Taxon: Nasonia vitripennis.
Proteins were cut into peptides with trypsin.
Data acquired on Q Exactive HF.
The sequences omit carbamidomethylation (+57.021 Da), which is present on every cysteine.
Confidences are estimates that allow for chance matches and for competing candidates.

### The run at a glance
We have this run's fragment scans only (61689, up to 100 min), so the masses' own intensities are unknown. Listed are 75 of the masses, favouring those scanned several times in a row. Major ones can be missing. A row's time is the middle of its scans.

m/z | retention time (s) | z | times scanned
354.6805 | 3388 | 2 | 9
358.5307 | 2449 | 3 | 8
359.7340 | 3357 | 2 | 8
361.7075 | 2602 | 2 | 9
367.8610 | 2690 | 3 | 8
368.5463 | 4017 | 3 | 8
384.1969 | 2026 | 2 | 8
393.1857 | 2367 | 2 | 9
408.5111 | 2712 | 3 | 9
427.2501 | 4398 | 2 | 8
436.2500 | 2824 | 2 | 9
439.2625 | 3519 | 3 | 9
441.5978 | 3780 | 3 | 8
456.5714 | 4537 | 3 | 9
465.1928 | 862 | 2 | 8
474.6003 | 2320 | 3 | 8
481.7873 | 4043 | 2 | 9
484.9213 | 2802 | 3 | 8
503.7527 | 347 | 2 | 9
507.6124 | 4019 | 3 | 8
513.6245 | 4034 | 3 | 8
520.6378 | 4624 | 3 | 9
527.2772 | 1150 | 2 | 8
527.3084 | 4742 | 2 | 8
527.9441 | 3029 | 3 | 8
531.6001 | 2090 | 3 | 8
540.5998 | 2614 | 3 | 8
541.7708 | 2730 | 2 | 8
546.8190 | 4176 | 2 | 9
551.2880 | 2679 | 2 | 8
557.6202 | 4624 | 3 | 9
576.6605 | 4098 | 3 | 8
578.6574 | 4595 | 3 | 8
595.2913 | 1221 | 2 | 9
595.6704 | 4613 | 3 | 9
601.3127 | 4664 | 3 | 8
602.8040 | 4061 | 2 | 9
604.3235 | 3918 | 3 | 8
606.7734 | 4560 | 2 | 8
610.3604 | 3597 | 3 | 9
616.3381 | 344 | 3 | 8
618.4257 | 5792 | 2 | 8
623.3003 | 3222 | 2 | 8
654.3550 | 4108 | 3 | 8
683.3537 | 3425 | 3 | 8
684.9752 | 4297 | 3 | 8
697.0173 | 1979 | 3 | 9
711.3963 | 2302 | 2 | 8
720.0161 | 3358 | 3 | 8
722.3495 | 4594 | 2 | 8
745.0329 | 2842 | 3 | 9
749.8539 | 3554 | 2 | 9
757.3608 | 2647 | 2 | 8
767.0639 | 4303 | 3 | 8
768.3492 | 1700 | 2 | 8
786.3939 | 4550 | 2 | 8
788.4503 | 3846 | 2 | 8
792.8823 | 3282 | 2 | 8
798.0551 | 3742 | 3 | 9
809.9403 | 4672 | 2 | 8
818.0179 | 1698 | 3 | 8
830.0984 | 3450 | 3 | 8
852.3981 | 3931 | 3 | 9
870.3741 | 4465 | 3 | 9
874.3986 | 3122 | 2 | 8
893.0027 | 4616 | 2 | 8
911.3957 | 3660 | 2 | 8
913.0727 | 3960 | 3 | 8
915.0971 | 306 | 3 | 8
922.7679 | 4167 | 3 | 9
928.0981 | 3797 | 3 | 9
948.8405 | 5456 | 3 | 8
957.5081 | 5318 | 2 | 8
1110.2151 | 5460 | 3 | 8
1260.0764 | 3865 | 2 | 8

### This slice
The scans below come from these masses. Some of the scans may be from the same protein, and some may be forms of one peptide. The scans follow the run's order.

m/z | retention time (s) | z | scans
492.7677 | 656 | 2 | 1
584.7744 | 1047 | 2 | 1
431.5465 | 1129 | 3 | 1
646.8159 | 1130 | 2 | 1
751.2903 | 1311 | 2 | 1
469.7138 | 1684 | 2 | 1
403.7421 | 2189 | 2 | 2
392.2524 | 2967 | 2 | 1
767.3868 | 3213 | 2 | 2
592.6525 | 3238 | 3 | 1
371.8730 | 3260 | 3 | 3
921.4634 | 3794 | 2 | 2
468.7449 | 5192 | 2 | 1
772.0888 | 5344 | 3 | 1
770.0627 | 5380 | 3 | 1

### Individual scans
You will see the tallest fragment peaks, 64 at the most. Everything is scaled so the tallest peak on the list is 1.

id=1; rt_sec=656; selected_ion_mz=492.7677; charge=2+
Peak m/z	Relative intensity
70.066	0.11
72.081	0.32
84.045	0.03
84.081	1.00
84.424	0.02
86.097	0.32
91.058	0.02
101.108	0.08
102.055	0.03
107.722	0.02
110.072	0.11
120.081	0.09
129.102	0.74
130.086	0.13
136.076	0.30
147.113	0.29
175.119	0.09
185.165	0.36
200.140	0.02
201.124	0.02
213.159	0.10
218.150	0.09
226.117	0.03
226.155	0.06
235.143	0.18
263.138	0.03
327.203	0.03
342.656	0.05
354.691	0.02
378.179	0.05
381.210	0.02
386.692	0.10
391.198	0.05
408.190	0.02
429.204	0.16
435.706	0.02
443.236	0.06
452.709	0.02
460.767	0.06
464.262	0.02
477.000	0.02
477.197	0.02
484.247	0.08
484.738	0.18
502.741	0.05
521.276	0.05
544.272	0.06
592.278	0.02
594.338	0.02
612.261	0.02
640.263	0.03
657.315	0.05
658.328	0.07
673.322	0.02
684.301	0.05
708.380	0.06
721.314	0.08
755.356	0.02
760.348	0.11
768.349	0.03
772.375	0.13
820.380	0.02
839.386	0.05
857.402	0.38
Call: VINHLM(+15.99)NK
How sure: secure
Matched peaks: 84.08 immonium K-NH3, 129.10 y1-H2O+, 185.17 a2+, 72.08 immonium V, 86.10 immonium L/I, 147.11 y1+, 130.09 y1-NH3+, 772.38 y6+, 110.07 immonium H, 213.16 b2+, 386.69 y6++, 101.11 immonium K, 658.33 y5+, 443.24 y7++, 708.38 y6-CH4SO+, 460.77 prec-CH4SO++, 378.18 y6-NH3++, 521.28 y4+, 327.20 b3+, 354.69 y6-CH4SO++, 408.19 y3+, 594.34 y5-CH4SO+, 464.26 b4+, 755.36 y6-NH3+
Likely interfering peptide: KPSEYYAK (2+, m/z 493.25): 218.15 y2+, 226.16 b2+, 381.21 y3+, 544.27 y4+, 673.32 y5+, 760.35 y6+, 857.40 y7+

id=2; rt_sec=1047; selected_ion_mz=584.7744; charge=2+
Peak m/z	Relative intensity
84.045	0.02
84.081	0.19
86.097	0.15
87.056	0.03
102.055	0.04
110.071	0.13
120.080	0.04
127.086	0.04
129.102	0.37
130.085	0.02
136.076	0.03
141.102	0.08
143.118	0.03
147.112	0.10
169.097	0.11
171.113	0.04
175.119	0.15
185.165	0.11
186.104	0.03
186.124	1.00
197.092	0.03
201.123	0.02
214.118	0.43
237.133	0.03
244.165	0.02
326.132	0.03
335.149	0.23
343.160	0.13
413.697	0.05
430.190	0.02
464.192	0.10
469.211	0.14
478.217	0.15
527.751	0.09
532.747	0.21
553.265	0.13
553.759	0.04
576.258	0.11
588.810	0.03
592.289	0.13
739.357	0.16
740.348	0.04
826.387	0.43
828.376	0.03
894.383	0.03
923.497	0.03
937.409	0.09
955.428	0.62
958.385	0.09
Call: NVESFKECR
How sure: secure
Matched peaks: 186.12 a2+, 955.43 y7+, 214.12 b2+, 826.39 y6+, 335.15 y2+, 84.08 immonium K-NH3, 739.36 y5+, 478.22 y7++, 175.12 y1+, 469.21 y7-H2O++, 592.29 y4+, 343.16 b3+, 576.26 prec-NH3++, 464.19 y3+, 527.75 y8++, 413.70 y6++, 120.08 immonium F, 102.06 immonium E, 87.06 a1+, 197.09 b2-NH3+, 326.13 b3-NH3+, 84.05 immonium E-H2O, 430.19 b4+

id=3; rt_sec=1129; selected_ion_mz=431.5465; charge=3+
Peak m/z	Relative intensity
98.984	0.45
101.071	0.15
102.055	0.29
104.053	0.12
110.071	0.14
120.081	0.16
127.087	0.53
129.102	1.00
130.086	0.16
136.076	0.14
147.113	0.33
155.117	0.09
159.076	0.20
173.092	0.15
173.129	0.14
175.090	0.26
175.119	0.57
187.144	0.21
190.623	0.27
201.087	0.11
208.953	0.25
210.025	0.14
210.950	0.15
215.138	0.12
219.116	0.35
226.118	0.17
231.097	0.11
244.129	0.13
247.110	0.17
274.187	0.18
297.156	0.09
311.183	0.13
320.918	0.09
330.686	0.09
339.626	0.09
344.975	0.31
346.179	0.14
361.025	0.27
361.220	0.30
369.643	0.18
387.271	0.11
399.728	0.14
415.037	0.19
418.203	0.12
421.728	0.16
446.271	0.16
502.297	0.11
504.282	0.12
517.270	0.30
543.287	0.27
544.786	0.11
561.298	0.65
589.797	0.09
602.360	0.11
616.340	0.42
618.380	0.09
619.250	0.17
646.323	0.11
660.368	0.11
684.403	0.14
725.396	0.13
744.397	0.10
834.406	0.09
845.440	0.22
Call: NSKECLEASVR
How sure: secure
Matched peaks: 561.30 y5+, 175.12 y1+, 361.22 y3+, 102.06 immonium E, 543.29 y5-H2O+, 274.19 y2+, 619.25 b5+, 834.41 y7+, 589.80 y10++
Likely interfering peptide: M(+15.99)VVVGEGR (2+, m/z 431.73): 247.11 b2+, 346.18 b3+, 418.20 y4+, 517.27 y5+, 616.34 y6+

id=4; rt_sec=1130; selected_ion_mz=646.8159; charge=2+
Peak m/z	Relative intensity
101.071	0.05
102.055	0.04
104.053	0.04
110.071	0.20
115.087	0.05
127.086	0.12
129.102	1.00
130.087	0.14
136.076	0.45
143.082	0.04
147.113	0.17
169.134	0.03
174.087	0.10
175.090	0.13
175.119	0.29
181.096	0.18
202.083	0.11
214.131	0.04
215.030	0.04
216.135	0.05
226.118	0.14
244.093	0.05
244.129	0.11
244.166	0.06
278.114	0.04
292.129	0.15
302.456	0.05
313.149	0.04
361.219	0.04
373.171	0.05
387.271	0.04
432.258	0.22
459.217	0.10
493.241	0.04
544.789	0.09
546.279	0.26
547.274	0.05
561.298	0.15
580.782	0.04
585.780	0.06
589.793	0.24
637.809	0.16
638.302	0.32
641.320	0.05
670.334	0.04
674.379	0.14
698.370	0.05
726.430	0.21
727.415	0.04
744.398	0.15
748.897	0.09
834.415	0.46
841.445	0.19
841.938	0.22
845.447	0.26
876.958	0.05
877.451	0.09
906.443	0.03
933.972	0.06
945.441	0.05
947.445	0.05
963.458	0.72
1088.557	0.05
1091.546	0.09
Same neutral mass as scan 3, in a different charge state and at about the same time. Shared peaks include scan 3's y1+, y3+, y5+, y7+ and y10++.
Call: NSKECLEASVR
How sure: secure
Matched peaks: 963.46 y8+, 834.42 y7+, 638.30 prec-NH3++, 175.12 y1+, 546.28 y9++, 589.79 y10++, 432.26 y4+, 637.81 prec-H2O++, 561.30 y5+, 674.38 y6+, 202.08 b2+, 459.22 b4+, 174.09 a2+, 1091.55 y9+, 945.44 y8-H2O+, 313.15 b3-NH3+, 580.78 y10-H2O++, 361.22 y3+, 102.06 immonium E

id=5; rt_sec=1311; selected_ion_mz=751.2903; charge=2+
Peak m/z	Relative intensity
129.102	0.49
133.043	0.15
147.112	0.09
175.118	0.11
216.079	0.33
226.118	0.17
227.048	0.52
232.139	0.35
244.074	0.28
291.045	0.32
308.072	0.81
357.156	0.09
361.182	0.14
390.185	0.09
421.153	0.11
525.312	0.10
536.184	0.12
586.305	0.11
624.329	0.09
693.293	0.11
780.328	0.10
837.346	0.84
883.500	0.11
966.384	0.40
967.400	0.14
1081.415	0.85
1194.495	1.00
Call: CM(+15.99)LDEGSCTAEGR
How sure: secure
Matched peaks: 1194.50 y11+, 1081.42 y10+, 837.35 y8+, 308.07 b2+, 966.38 y9+, 232.14 y2+, 244.07 b2-CH4SO+, 133.04 a1+, 361.18 y3+, 536.18 b4+, 175.12 y1+, 693.29 y6+, 421.15 b3+, 780.33 y7+, 357.16 b3-CH4SO+

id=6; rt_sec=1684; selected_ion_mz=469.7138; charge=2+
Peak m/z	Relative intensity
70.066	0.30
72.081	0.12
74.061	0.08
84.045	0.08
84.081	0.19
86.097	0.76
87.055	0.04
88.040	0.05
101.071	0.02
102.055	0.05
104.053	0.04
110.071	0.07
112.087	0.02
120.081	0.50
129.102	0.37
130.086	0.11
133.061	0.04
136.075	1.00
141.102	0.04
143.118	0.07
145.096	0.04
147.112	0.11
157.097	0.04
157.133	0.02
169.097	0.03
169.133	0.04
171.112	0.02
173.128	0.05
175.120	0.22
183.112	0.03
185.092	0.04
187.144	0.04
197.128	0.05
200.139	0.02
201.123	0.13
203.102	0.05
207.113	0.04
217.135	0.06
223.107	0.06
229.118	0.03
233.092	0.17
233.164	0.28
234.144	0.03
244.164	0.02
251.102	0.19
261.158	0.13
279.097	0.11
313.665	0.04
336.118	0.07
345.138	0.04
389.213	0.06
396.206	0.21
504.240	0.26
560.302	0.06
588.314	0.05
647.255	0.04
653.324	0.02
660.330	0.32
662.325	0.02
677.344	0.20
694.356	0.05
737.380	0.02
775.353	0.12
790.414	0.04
Call: YDGVDVDR
How sure: secure
Matched peaks: 136.08 immonium Y, 660.33 y6+, 504.24 y4+, 175.12 y1+, 251.10 a2+, 72.08 immonium V, 775.35 y7+, 279.10 b2+, 336.12 b3+, 389.21 y3+, 88.04 immonium D, 112.09 immonium R-NH3

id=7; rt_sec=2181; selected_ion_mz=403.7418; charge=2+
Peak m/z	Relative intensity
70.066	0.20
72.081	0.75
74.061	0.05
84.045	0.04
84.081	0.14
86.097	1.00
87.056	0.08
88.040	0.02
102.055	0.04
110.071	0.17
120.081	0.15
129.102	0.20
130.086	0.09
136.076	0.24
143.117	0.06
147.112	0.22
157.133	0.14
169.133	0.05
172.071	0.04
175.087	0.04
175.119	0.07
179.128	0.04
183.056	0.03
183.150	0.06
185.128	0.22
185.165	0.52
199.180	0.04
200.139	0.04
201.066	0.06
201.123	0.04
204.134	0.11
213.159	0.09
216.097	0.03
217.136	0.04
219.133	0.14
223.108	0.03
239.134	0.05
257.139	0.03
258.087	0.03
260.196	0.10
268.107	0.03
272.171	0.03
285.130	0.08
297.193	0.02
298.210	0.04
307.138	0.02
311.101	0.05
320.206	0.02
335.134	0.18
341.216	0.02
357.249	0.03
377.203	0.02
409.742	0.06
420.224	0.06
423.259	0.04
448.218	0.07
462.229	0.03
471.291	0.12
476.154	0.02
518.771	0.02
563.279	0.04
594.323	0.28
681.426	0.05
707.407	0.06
Call: VLGNYIK
How sure: secure
Matched peaks: 86.10 immonium L/I, 72.08 immonium V, 185.17 a2+, 594.32 y5+, 136.08 immonium Y, 147.11 y1+, 129.10 y1-H2O+, 335.13 int(GNY), 84.08 immonium K-NH3, 260.20 y2+, 213.16 b2+, 130.09 y1-NH3+, 87.06 immonium N, 448.22 int(LGNY), 707.41 y6+, 172.07 int(GN), 423.26 y3+

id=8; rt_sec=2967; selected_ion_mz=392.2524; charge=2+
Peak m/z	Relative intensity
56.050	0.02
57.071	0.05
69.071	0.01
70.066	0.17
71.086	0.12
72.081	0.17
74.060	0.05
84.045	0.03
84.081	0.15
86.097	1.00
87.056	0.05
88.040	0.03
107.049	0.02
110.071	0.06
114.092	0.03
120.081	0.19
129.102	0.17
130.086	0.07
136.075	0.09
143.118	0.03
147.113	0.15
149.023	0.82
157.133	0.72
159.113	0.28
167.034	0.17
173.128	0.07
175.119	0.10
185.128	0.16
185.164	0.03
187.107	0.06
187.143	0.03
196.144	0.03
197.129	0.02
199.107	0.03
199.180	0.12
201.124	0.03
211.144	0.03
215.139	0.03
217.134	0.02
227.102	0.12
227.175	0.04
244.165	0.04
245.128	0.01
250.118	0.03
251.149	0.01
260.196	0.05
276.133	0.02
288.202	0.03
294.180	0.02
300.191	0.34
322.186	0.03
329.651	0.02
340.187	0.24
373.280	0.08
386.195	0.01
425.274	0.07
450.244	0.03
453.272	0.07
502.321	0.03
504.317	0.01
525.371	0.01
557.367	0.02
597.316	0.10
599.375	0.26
Call: AIPELIK
How sure: probable
Matched peaks: 86.10 immonium L/I, 157.13 a2+, 300.19 y5++, 599.38 y5+, 340.19 int(IPE), 70.07 immonium P, 129.10 y1-H2O+, 185.13 b2+, 147.11 y1+, 84.08 immonium K-NH3, 199.18 int(LI-CO), 227.10 int(PE), 373.28 y3+, 130.09 y1-NH3+, 453.27 int(IPEL), 260.20 y2+, 227.18 int(LI), 502.32 y4+, 84.05 immonium E-H2O, 199.11 int(PE-CO), 211.14 int(IP)

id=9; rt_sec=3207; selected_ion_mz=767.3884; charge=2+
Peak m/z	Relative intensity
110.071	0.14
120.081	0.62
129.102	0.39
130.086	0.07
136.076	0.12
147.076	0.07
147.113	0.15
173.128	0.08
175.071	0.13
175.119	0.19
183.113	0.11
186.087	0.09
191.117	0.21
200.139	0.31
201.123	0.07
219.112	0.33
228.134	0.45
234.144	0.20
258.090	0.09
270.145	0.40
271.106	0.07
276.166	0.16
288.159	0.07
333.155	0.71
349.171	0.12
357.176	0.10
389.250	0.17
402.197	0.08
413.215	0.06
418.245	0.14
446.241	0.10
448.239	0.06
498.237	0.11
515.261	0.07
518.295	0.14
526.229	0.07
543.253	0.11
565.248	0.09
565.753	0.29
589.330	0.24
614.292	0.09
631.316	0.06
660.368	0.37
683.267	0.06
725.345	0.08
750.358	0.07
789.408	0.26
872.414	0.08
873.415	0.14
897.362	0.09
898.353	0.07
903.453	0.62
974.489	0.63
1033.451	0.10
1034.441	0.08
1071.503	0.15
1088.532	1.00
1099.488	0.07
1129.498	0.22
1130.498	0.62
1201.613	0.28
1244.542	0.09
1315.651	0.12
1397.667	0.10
Call: FANLNANEAAEITR
How sure: secure
Matched peaks: 1088.53 y10+, 333.16 b3+, 974.49 y9+, 120.08 immonium F, 903.45 y8+, 228.13 int(NL), 660.37 y6+, 219.11 b2+, 200.14 int(NL-CO), 1201.61 y11+, 789.41 y7+, 589.33 y5+, 191.12 a2+, 175.12 y1+, 389.25 y3+, 276.17 y2+, 1071.50 y10-NH3+, 518.30 y4+, 418.25 a4+, 1315.65 y12+, 543.25 b5-NH3+, 446.24 b4+, 186.09 int(AN), 614.29 b6-NH3+, 631.32 b6+, 413.22 int(ANLN)
Likely interfering peptide: SSLNPCFNYVDSK (2+, m/z 765.85): 147.11 y1+, 175.07 b2+, 234.14 y2+, 349.17 y3+, 402.20 b4+, 448.24 y4+, 725.35 y6+, 872.41 y7+, 1129.50 y9+

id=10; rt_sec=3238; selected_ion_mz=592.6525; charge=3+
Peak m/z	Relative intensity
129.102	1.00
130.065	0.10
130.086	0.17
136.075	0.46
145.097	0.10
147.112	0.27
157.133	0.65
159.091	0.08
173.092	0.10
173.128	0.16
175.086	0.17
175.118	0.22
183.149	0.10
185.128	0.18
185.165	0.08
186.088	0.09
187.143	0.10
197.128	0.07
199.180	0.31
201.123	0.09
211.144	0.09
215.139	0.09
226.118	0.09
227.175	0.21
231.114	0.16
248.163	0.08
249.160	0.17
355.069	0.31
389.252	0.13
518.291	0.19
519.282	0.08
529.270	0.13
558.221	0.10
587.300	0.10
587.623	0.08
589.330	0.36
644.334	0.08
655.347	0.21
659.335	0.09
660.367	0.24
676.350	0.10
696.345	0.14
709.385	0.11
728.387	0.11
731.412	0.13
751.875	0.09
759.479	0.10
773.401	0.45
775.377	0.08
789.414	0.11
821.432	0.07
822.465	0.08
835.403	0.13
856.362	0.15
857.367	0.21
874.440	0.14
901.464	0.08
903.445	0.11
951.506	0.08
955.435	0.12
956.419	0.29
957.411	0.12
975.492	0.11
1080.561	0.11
Call: IKFANLNANEAAEITR selected as M+1
How sure: favoured
Lower-ranked matches: IKFAN(+0.98)LNANEAAEITR, outside chance; IKFANLN(+0.98)ANEAAEITR, outside chance
Matched peaks (first sequence): 589.33 y5+, 660.37 y6+, 175.12 y1+, 518.29 y4+, 389.25 b3+, 789.41 y7+, 903.45 y8+

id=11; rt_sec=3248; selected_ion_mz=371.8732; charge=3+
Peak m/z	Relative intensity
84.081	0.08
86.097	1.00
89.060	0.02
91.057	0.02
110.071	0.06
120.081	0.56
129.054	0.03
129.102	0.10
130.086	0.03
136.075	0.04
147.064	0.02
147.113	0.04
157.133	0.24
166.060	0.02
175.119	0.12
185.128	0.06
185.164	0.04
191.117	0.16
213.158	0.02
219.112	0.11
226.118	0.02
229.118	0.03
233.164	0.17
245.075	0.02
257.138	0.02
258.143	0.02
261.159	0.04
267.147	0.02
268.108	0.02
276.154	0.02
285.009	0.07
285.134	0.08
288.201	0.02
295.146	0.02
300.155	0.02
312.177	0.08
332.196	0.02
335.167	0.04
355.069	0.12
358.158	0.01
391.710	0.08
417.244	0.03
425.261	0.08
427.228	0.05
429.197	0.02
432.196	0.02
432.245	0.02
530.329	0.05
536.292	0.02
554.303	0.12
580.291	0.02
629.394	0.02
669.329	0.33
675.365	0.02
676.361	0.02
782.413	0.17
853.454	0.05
Call: IFALDEIHR
How sure: secure
Matched peaks: 86.10 immonium L/I, 120.08 immonium F, 669.33 y5+, 157.13 int(AL-CO), 233.16 a2+, 782.41 y6+, 191.12 int(FA-CO), 175.12 y1+, 554.30 y4+, 219.11 int(FA), 312.18 y2+, 391.71 y6++, 425.26 y3+, 110.07 immonium H, 185.13 int(AL), 853.45 y7+, 427.23 y7++, 261.16 b2+, 335.17 y5++, 229.12 int(LD), 245.08 int(DE), 300.16 int(ALD), 536.29 y4-H2O+, 332.20 b3+, 429.20 int(ALDE), 358.16 int(LDE)

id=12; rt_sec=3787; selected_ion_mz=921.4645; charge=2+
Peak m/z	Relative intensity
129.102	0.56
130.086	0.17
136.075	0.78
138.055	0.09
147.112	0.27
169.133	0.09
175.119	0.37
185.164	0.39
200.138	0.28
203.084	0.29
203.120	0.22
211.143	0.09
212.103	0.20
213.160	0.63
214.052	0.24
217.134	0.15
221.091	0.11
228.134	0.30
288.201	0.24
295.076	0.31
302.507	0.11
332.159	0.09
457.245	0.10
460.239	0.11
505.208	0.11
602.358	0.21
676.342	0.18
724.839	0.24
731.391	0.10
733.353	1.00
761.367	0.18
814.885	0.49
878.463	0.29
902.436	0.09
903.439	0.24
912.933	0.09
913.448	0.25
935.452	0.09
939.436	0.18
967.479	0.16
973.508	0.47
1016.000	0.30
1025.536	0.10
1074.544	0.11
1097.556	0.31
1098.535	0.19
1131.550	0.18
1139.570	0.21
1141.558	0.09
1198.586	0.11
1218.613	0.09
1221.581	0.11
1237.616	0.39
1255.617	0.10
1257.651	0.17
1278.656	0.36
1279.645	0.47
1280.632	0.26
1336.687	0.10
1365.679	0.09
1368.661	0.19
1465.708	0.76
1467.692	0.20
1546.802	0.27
Call: unknown

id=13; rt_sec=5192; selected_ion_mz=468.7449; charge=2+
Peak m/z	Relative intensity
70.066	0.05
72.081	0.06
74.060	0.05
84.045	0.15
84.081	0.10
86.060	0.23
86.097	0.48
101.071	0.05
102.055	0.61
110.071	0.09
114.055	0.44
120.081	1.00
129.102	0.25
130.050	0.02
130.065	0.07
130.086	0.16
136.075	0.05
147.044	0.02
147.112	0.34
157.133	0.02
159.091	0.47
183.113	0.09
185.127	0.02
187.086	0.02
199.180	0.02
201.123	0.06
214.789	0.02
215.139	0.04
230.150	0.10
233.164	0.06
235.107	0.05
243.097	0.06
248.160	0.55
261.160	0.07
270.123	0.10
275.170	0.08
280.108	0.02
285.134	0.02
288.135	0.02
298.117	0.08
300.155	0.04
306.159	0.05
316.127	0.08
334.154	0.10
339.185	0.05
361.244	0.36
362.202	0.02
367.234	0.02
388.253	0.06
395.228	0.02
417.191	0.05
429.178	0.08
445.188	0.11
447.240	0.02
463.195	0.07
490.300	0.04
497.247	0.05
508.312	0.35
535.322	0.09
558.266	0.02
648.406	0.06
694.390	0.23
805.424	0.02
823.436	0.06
Call: (+42.01)-AEWFLTK
How sure: secure
Matched peaks: 120.08 immonium F, 102.06 immonium E, 248.16 y2+, 86.10 immonium L/I, 159.09 immonium W, 114.06 b1+, 361.24 y3+, 508.31 y4+, 147.11 y1+, 129.10 y1-H2O+, 694.39 y5+, 86.06 a1+, 130.09 y1-NH3+, 84.05 immonium E-H2O, 445.19 int(EWF-H2O), 84.08 immonium K-NH3, 334.15 int(WF), 230.15 y2-H2O+, 316.13 int(EW), 429.18 b3+, 298.12 int(EW-H2O), 261.16 int(FL), 463.20 int(EWF), 243.10 b2+, 823.44 y6+, 233.16 int(FL-CO), 74.06 immonium T, 306.16 int(WF-CO), 339.19 y5-NH3++, 215.14 int(LT), 490.30 y4-H2O+, 805.42 y6-H2O+, 447.24 int(WFL), 288.14 int(EW-CO)
Likely interfering peptide: EVALLTQIFLGAK (3+, m/z 468.28): 275.17 y3+, 300.16 b3+, 388.25 y4+, 535.32 y5+, 648.41 y6+

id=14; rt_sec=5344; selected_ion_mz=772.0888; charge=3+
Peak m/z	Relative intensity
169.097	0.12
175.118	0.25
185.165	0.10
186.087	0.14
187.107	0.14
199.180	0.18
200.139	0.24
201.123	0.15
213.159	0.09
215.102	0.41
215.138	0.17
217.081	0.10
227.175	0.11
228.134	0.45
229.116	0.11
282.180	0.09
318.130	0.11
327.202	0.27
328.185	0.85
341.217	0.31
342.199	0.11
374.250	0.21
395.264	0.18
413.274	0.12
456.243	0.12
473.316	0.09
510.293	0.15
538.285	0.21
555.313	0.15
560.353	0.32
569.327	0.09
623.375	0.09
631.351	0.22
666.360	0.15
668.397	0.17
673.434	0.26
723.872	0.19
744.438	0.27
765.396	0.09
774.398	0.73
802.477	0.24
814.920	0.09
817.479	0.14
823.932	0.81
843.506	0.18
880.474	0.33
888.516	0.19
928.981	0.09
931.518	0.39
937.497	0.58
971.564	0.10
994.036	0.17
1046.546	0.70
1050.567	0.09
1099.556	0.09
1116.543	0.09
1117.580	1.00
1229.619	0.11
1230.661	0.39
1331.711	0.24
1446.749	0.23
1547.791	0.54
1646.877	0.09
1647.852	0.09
Call: VDLLNLVTDTLADEELSVAKR
How sure: secure
Matched peaks: 1117.58 y10+, 328.19 b3+, 823.93 y15++, 774.40 y14++, 1046.55 y9+, 937.50 y17++, 1547.79 y14+, 228.13 int(LN), 215.10 b2+, 931.52 y8+, 1230.66 y11+, 880.47 y16++, 560.35 y5+, 341.22 int(LLN), 327.20 int(NLV), 673.43 y6+, 175.12 y1+, 1331.71 y12+, 802.48 y7+, 200.14 int(AK), 1446.75 y13+, 538.29 b5-NH3+, 374.25 y3+, 723.87 y13++, 199.18 int(LL-CO), 994.04 y18++, 215.14 int(TL), 668.40 b6+, 555.31 b5+, 666.36 y12++, 201.12 int(VT), 187.11 a2+, 456.24 int(DLLN), 318.13 int(TDT), 227.18 int(LL), 229.12 int(DL), 342.20 int(DLL), 185.17 int(LV-CO), 217.08 int(TD), 765.40 y14-H2O++, 814.92 y15-H2O++, 473.32 y4+, 213.16 int(LV), 928.98 y17-NH3++
Likely interfering peptide: ELIYPHYAEILQVLSNAIAR (3+, m/z 771.76): 631.35 y6+, 744.44 y7+, 843.51 y8+, 971.56 y9+, 1229.62 b10+

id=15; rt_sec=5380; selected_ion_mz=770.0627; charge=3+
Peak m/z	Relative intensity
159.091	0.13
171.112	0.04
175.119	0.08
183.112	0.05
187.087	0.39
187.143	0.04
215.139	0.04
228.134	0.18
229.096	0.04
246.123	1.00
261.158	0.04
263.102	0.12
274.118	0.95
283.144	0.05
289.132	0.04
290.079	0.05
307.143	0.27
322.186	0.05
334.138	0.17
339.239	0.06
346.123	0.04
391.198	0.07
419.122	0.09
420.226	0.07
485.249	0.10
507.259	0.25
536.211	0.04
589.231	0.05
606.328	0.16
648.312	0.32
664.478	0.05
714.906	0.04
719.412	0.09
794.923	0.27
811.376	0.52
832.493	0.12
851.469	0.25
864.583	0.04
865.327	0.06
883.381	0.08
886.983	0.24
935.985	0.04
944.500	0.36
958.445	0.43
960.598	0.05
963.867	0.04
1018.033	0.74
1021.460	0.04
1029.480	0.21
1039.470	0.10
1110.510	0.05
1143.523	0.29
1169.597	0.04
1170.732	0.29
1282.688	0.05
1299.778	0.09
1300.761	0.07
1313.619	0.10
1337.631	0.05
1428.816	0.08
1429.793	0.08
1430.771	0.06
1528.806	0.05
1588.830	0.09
Call: SWFDALCEEPLKLIVSLCK
How sure: secure
Matched peaks: 246.12 a2+, 274.12 b2+, 1018.03 y17++, 944.50 y16++, 1170.73 y10+, 307.14 y2+, 794.92 y13++, 851.47 y14++, 507.26 y4+, 886.98 y15++, 334.14 int(FDA), 606.33 y5+, 159.09 immonium W, 832.49 y7+, 263.10 int(FD), 719.41 y6+, 1588.83 y13+, 419.12 int(CEE), 1299.78 y11+, 1428.82 y12+, 420.23 y3+, 339.24 int(PLK), 589.23 b5-H2O+, 664.48 int(PLKLIV), 960.60 y8+, 290.08 int(CE), 289.13 y2-H2O+, 714.91 y12++, 935.99 b16-H2O++, 536.21 b4+

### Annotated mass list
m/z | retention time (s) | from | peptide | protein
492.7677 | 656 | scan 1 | VINHLM(+15.99)NK | Uncharacterized protein (A0A7M7H6D6)
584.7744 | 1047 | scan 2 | NVESFKECR | 26S proteasome non-ATPase regulatory subunit 5 (A0A7M7G656)
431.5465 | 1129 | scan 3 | NSKECLEASVR | 26S proteasome non-ATPase regulatory subunit 5 (A0A7M7G656)
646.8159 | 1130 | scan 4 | NSKECLEASVR | 26S proteasome non-ATPase regulatory subunit 5 (A0A7M7G656)
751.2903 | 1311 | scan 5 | CM(+15.99)LDEGSCTAEGR | Uncharacterized protein (A0A7M7H6D6)
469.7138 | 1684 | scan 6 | YDGVDVDR | Uncharacterized protein (A0A7M7H6D6)
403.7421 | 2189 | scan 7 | VLGNYIK | Uncharacterized protein (A0A7M7H6D6)
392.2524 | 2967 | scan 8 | AIPELIK | Armadillo segment polarity protein (A0A7M7QX19)
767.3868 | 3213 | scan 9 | FANLNANEAAEITR | 26S proteasome non-ATPase regulatory subunit 5 (A0A7M7G656)
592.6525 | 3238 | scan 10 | IKFANLNANEAAEITR selected as M+1 (uncertain) | 26S proteasome non-ATPase regulatory subunit 5 (A0A7M7G656)
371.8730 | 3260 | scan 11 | IFALDEIHR | 26S proteasome non-ATPase regulatory subunit 5 (A0A7M7G656)
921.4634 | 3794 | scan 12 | no label | -
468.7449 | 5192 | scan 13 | (+42.01)-AEWFLTK | 26S proteasome non-ATPase regulatory subunit 5 (A0A7M7G656)
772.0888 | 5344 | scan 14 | VDLLNLVTDTLADEELSVAKR | 26S proteasome non-ATPase regulatory subunit 5 (A0A7M7G656)
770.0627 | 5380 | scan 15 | SWFDALCEEPLKLIVSLCK | 26S proteasome non-ATPase regulatory subunit 5 (A0A7M7G656)

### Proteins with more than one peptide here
- Scans 1, 5, 6 and 7: 4 peptides of Uncharacterized protein (103316482, A0A7M7H6D6). These scans cover residues 26-33, 40-59 and 87-94 of its 123 residues.
- Scans 2, 3, 4, 9, 10, 11, 13, 14 and 15: 8 peptides of 26S proteasome non-ATPase regulatory subunit 5 (100121384, A0A7M7G656). These scans cover residues 2-8, 30-45, 104-112, 127-147, 198-208, 388-406 and 447-455 of its 504 residues.